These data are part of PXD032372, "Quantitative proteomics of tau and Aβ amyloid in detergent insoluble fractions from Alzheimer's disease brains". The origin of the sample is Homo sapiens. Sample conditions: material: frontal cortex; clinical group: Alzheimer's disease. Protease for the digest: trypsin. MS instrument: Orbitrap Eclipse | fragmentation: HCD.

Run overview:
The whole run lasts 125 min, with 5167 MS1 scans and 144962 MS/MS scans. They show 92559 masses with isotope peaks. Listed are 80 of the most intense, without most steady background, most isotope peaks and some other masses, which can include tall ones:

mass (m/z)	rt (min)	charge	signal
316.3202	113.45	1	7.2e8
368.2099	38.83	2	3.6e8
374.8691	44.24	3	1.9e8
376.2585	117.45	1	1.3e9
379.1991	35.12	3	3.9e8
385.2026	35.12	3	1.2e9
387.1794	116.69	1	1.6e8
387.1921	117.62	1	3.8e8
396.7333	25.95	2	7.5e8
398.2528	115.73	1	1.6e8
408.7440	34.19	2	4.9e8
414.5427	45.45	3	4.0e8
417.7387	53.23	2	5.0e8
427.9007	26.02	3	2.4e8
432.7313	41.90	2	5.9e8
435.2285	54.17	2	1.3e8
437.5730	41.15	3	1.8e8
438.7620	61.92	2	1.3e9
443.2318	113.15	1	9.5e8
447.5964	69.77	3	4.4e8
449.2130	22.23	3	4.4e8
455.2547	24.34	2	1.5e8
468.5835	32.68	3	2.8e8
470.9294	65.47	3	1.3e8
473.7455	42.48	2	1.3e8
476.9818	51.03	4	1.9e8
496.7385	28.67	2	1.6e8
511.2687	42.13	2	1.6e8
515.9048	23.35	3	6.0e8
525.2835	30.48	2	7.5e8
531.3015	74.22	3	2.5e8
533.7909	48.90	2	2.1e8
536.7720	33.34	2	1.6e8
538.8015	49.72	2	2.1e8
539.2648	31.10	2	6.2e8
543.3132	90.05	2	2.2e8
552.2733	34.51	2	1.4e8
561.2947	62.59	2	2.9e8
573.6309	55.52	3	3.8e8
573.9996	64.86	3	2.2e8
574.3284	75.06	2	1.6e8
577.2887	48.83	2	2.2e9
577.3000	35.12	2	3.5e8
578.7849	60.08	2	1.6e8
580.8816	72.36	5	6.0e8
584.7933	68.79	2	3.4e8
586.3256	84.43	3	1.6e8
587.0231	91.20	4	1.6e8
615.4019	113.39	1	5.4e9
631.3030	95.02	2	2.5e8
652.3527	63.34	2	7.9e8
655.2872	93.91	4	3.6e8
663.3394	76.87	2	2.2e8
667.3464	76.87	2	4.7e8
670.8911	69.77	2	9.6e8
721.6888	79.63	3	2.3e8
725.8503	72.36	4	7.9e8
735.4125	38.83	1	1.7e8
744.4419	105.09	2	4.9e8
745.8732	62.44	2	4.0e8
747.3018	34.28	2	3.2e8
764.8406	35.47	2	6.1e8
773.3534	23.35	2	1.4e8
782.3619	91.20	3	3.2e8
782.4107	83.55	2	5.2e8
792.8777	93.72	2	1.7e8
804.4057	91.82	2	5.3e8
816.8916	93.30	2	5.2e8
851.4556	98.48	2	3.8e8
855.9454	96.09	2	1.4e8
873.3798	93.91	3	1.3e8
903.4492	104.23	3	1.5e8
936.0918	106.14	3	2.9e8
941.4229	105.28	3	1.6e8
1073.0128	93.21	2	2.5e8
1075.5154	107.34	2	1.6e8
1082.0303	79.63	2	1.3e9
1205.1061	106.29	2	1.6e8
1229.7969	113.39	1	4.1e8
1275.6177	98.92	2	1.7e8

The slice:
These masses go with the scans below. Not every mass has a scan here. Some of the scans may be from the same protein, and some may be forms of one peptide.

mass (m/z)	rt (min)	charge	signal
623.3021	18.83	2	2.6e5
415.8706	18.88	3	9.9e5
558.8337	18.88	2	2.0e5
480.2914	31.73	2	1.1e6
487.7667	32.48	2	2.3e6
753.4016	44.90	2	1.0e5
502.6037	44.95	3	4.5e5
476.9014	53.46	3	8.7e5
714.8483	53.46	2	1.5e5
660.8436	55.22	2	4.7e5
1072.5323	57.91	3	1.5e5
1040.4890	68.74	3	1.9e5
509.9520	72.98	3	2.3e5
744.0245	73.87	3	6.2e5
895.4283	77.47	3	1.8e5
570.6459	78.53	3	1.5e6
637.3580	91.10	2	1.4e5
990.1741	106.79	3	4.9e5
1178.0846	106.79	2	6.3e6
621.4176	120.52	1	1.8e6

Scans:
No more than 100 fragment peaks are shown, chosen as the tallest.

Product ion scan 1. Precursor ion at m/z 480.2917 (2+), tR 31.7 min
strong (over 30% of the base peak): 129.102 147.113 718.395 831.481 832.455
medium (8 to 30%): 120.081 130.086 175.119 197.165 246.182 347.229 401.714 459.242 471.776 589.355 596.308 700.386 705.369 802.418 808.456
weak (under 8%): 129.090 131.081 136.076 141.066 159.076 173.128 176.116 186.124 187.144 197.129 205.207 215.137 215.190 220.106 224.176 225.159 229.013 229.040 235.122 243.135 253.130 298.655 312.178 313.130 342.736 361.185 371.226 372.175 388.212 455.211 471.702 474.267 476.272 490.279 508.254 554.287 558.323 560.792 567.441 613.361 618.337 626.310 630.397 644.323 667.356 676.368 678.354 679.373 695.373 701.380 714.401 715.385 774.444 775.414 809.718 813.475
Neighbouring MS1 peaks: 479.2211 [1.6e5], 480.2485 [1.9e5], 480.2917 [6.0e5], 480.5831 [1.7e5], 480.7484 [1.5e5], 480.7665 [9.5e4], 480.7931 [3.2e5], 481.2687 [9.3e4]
Possible peptides:
1) KLELETVK [99%]
From: Band 4.1-like protein 4B (EPB41L4B, Q9H329)
Annotated peaks:
ion	m/z
y1	147.113
y2	246.182
y3	347.229
y4	476.272
y5	589.355
y6	718.395
y7	831.481
b3	371.226
b5	613.361
b6	714.401
b7	813.475
y1-H2O	129.102
y1-NH3	130.086
y4-NH3	459.242
y6-H2O	700.386
y6-NH3	701.380
b2-H2O	224.176
b2-NH3	225.159
prec-NH3++	471.776
int ELE	372.175

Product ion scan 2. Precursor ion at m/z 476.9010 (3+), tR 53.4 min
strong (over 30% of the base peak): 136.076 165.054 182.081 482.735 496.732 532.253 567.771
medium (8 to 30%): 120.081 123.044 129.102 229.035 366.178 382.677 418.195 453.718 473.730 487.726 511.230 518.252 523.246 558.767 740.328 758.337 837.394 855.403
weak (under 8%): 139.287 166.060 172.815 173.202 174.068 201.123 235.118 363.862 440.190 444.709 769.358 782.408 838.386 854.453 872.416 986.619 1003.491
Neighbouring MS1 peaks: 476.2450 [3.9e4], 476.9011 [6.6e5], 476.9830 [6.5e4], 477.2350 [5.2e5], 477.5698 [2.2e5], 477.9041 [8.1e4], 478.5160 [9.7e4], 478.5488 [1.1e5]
Possible peptides:
1) IDHTGFSPHAAIY [99%]
From: Gamma-adducin (ADD3, Q9UEY8)
Annotated peaks:
ion	m/z
y1	182.081
b3	366.178
b8	855.403
b9++	496.732
b10++	532.253
b11++	567.771
b7-H2O	740.328
b8-H2O	837.394
b9-H2O++	487.726
b10-H2O++	523.246
b11-H2O++	558.767
a2	201.123
int PH	235.118
imm. F	120.081
imm. Y	136.076

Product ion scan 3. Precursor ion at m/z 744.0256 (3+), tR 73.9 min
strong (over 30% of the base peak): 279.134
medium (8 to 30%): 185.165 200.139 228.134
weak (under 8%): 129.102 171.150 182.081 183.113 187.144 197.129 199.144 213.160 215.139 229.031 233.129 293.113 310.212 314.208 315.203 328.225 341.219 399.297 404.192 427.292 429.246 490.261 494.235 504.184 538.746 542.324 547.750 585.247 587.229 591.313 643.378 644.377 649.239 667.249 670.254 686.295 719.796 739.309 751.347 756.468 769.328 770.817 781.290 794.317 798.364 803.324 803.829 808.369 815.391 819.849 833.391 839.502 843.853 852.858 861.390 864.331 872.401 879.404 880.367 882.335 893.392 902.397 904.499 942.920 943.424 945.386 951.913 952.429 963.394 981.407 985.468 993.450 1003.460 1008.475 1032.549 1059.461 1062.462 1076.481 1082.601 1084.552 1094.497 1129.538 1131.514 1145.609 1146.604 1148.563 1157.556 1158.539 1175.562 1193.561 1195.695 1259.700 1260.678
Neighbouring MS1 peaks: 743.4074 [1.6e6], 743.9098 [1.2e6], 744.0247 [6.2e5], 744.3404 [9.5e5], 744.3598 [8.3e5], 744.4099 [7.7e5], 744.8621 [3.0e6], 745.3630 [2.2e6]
Possible peptides:
1) LTLVVVEDDDQGREQEHTF [90%]
From: Band 4.1-like protein 4B (EPB41L4B, Q9H329)
Annotated peaks:
ion	m/z
y3	404.192
y8	1003.460
y9	1131.514
y13++	803.324
y14++	852.858
y15++	902.397
y17++	1008.475
b2	215.139
b3	328.225
b4	427.292
y13-H2O++	794.317
y14-H2O++	843.853
y15-H2O++	893.392
y16-H2O++	942.920
y16-NH3++	943.424
b2-H2O	197.129
b3-H2O	310.212
a2	187.144
a4	399.297
y13++ 13C	803.829

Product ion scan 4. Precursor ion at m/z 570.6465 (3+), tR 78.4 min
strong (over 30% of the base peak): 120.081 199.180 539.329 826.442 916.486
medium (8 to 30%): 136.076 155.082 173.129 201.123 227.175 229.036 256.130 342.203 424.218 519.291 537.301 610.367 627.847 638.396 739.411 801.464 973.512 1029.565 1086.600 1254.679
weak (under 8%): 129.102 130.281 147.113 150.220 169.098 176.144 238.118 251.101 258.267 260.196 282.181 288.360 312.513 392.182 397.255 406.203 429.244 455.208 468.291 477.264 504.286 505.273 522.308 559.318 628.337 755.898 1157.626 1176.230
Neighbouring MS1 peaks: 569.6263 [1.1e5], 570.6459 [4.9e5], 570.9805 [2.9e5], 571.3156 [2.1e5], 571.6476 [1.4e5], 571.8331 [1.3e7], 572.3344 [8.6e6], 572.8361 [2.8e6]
Possible peptides:
1) LSPGTPALFSEAAAHLK [99%]
From: Band 4.1-like protein 4B (EPB41L4B, Q9H329)
Annotated peaks:
ion	m/z
y1	147.113
y2	260.196
y3	397.255
y4	468.291
y5	539.329
y6	610.367
y7	739.411
y8	826.442
y9	973.512
y10	1086.600
y11	1157.626
y12	1254.679
y12++	627.847
b2	201.123
y1-H2O	129.102
y5-NH3	522.308
a2	173.129
int PG	155.082
int PA	169.098
int PGT-H2O	238.118
int PGT	256.130
int PAL	282.181
int PGTPA	424.218
int PGTPAL	537.301
imm. F	120.081

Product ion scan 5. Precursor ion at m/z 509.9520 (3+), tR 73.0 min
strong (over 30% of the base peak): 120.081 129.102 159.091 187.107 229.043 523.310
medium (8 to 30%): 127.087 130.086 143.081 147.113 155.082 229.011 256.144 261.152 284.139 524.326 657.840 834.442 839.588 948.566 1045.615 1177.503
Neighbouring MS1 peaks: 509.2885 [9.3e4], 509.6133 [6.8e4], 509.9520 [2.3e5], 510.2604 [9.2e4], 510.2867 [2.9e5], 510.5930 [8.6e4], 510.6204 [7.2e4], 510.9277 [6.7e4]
Possible peptides:
1) AAGPWPPLHININK [90%]
From: Band 4.1-like protein 4B (EPB41L4B, Q9H329)
Annotated peaks:
ion	m/z
y1	147.113
y2	261.152
y8	948.566
y9	1045.615
y9++	523.310
b2	143.081
y1-H2O	129.102
y1-NH3	130.086
int GP-CO	127.087
int GP	155.082
int PW-CO	256.144
int PW	284.139
imm. W	159.091

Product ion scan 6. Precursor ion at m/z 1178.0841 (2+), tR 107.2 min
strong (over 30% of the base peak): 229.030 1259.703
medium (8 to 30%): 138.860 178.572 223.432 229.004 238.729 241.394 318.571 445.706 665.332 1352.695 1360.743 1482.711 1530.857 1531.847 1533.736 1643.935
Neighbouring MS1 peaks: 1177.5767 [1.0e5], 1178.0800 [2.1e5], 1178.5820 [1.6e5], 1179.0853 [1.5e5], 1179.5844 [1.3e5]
Possible peptides:
1) DGC[Carbamidomethyl]EYSLGLTPTGILIFEGANK [60%]
From: Band 4.1-like protein 4B (EPB41L4B, Q9H329), if the peptide is right
Annotated peaks:
ion	m/z
y6	665.332
y12	1259.703
y13	1360.743
y15	1530.857
y16	1643.935
y15 13C	1531.847

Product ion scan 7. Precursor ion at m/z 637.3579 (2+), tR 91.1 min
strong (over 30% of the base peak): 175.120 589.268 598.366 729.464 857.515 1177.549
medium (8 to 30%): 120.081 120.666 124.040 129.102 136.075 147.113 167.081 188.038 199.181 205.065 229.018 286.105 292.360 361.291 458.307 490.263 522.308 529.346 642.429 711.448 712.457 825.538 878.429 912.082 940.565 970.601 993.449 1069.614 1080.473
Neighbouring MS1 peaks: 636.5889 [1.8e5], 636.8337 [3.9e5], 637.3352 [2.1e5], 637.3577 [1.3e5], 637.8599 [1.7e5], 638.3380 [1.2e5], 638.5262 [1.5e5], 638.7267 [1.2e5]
Possible peptides: no reliable match

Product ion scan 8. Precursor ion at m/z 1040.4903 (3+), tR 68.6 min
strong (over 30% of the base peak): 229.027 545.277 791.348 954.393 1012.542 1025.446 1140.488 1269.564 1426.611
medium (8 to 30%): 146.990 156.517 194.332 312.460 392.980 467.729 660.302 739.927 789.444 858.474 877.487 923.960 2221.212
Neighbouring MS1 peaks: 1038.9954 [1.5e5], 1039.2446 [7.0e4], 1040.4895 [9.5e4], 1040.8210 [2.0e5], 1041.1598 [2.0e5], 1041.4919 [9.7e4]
Possible peptides:
1) TTTKPFISITAQSSTESAQDAYMDGQGQR [90%]
From: Disks large-associated protein 1 (DLGAP1, O14490)
Annotated peaks:
ion	m/z
y5	545.277
y6	660.302
y7	791.348
y8	954.393
y9	1025.446
y10	1140.488
y13	1426.611
b7	789.444
b8-H2O	858.474

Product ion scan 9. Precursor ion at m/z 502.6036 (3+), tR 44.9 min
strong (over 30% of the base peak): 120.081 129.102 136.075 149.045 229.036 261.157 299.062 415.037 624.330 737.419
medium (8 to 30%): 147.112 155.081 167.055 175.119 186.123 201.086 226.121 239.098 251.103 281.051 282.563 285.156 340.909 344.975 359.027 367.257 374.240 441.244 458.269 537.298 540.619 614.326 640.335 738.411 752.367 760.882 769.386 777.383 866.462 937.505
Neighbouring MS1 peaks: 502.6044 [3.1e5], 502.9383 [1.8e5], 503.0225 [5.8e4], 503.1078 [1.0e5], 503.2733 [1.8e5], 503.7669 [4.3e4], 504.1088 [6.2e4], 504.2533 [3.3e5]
Possible peptides:
1) GKSPAQAELSYLNK [99%]
From: Band 4.1-like protein 4B (EPB41L4B, Q9H329)
Annotated peaks:
ion	m/z
y1	147.112
y2	261.157
y3	374.240
y4	537.298
y5	624.330
y6	737.419
y7	866.462
y8	937.505
b2	186.123
b5	441.244
b6++	285.156
b7	640.335
b8	769.386
y1-H2O	129.102
b8-NH3	752.367
b12-H2O++	614.326
imm. Y	136.075

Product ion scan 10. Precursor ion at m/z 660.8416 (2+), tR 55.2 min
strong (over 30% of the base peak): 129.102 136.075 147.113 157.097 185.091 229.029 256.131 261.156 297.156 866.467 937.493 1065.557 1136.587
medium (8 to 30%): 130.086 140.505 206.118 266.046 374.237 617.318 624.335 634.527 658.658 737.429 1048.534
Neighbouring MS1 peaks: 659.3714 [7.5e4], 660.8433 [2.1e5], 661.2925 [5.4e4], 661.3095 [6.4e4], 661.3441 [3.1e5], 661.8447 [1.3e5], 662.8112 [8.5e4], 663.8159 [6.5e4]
Compared with scan 9, the neutral mass is about 185.12 Da lighter. The peaks in common include that scan's y1, y2, y3, y5, y6, y7 and y8. Shifted by that mass: that scan's b5 to 256.131 (b3 here).
Possible peptides:
1) SPAQAELSYLNK [99%]
From: Band 4.1-like protein 4B (EPB41L4B, Q9H329)
Annotated peaks:
ion	m/z
y1	147.113
y2	261.156
y3	374.237
y5	624.335
y6	737.429
y7	866.467
y8	937.493
y9	1065.557
y10	1136.587
y11++	617.318
b2	185.091
b3	256.131
y1-H2O	129.102
y1-NH3	130.086
y9-NH3	1048.534
a2	157.097
int PAQ	297.156
imm. Y	136.075

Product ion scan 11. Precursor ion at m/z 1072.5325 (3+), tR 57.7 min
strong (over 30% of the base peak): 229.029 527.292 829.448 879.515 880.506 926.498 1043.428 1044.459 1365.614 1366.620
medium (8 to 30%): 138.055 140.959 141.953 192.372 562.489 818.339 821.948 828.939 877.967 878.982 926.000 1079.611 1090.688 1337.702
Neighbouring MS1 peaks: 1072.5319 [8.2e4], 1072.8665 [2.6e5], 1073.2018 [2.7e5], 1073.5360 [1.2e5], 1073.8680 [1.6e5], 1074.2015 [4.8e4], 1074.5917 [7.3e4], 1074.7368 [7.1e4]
Possible peptides:
1) YSEATEHPGAPPQPPPPQQQAQPALAPPSAR [60%]
From: Microtubule-associated protein 6 (MAP6, Q96JE9), if the peptide is right
Annotated peaks:
ion	m/z
y5	527.292
y9	879.515
y16++	828.939
y18++	926.000
b7	818.339
b10	1043.428
b13	1365.614
b13 13C	1366.620

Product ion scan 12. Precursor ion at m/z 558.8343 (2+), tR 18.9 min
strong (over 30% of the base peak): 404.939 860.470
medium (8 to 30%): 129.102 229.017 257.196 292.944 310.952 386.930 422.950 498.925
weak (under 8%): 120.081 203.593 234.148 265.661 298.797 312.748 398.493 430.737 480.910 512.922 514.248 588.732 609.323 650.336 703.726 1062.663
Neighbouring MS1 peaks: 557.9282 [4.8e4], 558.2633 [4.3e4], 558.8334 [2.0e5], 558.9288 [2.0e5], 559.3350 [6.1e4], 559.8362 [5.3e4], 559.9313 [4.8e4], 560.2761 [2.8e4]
Possible peptides:
1) KKPISDTISK [90%]
From: Formin-2 (FMN2, Q9NZ56)
Annotated peaks:
ion	m/z
y2	234.148
y6	650.336
y8	860.470
y8++	430.737
b2	257.196
y1-H2O	129.102
int PISDT	514.248

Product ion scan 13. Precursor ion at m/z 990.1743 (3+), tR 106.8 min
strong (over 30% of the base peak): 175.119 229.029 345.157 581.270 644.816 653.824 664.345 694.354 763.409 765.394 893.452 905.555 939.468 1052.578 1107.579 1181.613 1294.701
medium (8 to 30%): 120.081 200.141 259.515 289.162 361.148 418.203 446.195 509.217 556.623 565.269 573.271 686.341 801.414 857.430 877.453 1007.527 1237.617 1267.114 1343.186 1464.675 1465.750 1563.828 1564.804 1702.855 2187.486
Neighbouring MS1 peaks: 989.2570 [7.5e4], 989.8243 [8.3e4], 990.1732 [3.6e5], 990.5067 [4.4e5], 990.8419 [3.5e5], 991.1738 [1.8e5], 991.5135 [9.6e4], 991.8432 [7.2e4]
Possible peptides:
1) DIQHAVVNLDNSVVDLETLQALYENR [99%]
From: Formin-2 (FMN2, Q9NZ56)
Annotated peaks:
ion	m/z
y1	175.119
y2	289.162
y3	418.203
y4	581.270
y5	694.354
y6	765.394
y7	893.452
y9	1107.579
y13	1563.828
b5	565.269
b6	664.345
b7	763.409
b8	877.453
b12++	653.824
b12-H2O++	644.816
b15-H2O++	801.414

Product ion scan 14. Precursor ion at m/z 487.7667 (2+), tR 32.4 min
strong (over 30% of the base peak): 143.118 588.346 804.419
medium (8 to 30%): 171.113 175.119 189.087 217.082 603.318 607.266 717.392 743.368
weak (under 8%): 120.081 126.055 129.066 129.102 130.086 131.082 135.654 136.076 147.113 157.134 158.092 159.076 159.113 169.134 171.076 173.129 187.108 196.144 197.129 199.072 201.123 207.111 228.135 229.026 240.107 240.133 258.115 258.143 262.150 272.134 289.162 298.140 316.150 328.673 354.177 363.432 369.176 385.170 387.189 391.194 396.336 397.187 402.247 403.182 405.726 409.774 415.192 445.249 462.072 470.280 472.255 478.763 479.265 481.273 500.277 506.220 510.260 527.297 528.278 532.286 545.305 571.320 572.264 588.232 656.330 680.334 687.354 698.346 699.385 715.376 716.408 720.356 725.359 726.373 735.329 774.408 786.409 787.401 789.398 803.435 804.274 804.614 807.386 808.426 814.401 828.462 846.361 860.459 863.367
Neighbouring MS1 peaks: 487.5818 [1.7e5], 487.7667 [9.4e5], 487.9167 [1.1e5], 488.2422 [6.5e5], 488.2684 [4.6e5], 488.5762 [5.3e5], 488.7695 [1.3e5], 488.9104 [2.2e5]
Possible peptides:
1) AVSEVSINR [99%]
From: Disks large-associated protein 1 (DLGAP1, O14490)
Annotated peaks:
ion	m/z
y1	175.119
y2	289.162
y3	402.247
y5	588.346
y6	717.392
y7	804.419
b2	171.113
b3	258.143
b4	387.189
y1-NH3	158.092
y2-NH3	272.134
y4-NH3	472.255
y5-NH3	571.320
y7-H2O	786.409
y7-NH3	787.401
b3-H2O	240.133
b4-H2O	369.176
a2	143.118
prec-H2O++	478.763
int VS-CO	159.113
int SI-CO	173.129
int VS	187.108
int SE-CO	189.087
int SE-H2O	199.072
int SI	201.123
int SE	217.082
int IN	228.135
int VSE-H2O	298.140
int VSE	316.150
int SEVS	403.182
Further peaks fit a co-eluting peptide: EREIQSITDESR, 3+, precursor 488.24. Ions: y2 262.150, y3 391.194, b3 415.192, y4 506.220, b4 528.278, y5 607.266, y6 720.356, b6 743.368, y7 807.386

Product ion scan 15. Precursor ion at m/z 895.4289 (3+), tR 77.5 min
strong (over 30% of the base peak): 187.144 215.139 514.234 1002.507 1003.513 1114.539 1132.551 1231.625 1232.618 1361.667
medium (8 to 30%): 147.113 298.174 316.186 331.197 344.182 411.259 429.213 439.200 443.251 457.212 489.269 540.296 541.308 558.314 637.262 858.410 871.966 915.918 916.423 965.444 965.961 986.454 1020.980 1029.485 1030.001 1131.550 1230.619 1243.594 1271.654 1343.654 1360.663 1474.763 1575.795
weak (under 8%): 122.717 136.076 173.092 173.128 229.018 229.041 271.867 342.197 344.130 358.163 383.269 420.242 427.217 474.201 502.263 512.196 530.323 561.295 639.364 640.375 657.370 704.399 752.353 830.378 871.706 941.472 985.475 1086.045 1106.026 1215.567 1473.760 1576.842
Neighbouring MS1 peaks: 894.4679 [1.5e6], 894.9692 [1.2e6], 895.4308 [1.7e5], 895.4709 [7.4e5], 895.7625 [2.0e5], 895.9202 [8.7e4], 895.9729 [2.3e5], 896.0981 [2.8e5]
Possible peptides:
1) C[Pyro-carbamidomethyl]LSIGIQVDDAEEPDKTGENKAPSK [40%]
From: Disks large-associated protein 1 (DLGAP1, O14490), if the peptide is right
Annotated peaks:
ion	m/z
y1	147.113
y3	331.197
y5	530.323
y12	1271.654
y16++	858.410
y17++	915.918
y18++	965.444
y19++	1029.485
y20++	1086.045
y21++	1114.539
b3	344.130
b4	457.212
b5	514.234
y19-NH3++	1020.980
y21-NH3++	1106.026
b4-H2O	439.200
y17++ 13C	916.423

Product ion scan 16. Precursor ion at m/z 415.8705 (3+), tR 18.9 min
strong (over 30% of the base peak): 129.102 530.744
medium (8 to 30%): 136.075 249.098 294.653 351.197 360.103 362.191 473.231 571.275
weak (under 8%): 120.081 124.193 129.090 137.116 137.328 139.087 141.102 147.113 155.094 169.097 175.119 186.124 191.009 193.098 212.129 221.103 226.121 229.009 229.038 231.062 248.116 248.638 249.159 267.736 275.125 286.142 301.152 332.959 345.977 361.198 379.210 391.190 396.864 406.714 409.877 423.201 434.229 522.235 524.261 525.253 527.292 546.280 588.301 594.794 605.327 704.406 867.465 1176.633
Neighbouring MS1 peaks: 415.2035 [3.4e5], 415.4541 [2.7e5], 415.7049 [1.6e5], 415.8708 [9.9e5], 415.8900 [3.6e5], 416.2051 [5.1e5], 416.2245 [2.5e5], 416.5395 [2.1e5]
Possible peptides:
1) GKDDEIPC[Carbamidomethyl]RR [99%]
From: Disks large-associated protein 1 (DLGAP1, O14490)
Annotated peaks:
ion	m/z
y1	175.119
y4	588.301
y4++	294.653
y5++	351.197
y7++	473.231
y8++	530.744
y9++	594.794
y9+++	396.864
b2	186.124
b3	301.152
y4-NH3	571.275
y4-NH3++	286.142
y6-H2O++	406.714
y8-NH3++	522.235
b2-NH3	169.097
int DD	231.062
int DDE	360.103

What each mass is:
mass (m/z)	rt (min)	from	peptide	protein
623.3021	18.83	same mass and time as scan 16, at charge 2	GKDDEIPC[Carbamidomethyl]RR	DLGAP1
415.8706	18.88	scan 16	GKDDEIPC[Carbamidomethyl]RR	DLGAP1
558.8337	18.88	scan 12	KKPISDTISK	FMN2
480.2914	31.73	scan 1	KLELETVK	EPB41L4B
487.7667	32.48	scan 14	AVSEVSINR	DLGAP1
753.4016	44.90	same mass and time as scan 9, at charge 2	GKSPAQAELSYLNK	EPB41L4B
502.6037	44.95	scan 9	GKSPAQAELSYLNK	EPB41L4B
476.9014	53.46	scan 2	IDHTGFSPHAAIY	ADD3
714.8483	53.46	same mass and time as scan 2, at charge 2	IDHTGFSPHAAIY	ADD3
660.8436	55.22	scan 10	SPAQAELSYLNK	EPB41L4B
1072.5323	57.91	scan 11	YSEATEHPGAPPQPPPPQQQAQPALAPPSAR (uncertain)	MAP6, if the peptide is right
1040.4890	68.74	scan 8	TTTKPFISITAQSSTESAQDAYMDGQGQR	DLGAP1
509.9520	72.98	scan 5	AAGPWPPLHININK	EPB41L4B
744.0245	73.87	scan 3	LTLVVVEDDDQGREQEHTF	EPB41L4B
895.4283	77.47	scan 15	C[Pyro-carbamidomethyl]LSIGIQVDDAEEPDKTGENKAPSK (only a guess)	DLGAP1, if the peptide is right
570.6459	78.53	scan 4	LSPGTPALFSEAAAHLK	EPB41L4B
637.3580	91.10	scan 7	unlabelled	-
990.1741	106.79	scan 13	DIQHAVVNLDNSVVDLETLQALYENR	FMN2
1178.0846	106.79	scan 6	DGC[Carbamidomethyl]EYSLGLTPTGILIFEGANK (uncertain)	EPB41L4B, if the peptide is right
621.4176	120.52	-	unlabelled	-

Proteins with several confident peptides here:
- Scans 1, 3, 4, 5, 9 and 10: 6 peptides of Band 4.1-like protein 4B (EPB41L4B, Q9H329). These scans cover residues 252-265, 323-341 and 546-584 of its 900 residues. Scan 6 may belong here too.
- Scans 8, 14 and 16: 3 peptides of Disks large-associated protein 1 (DLGAP1, O14490). These scans cover residues 332-341, 410-418 and 549-577 of its 977 residues. Scan 15 may belong here too.
- Scans 12 and 13: 2 peptides of Formin-2 (FMN2, Q9NZ56). These scans cover residues 1341-1350 and 1381-1406 of its 1722 residues.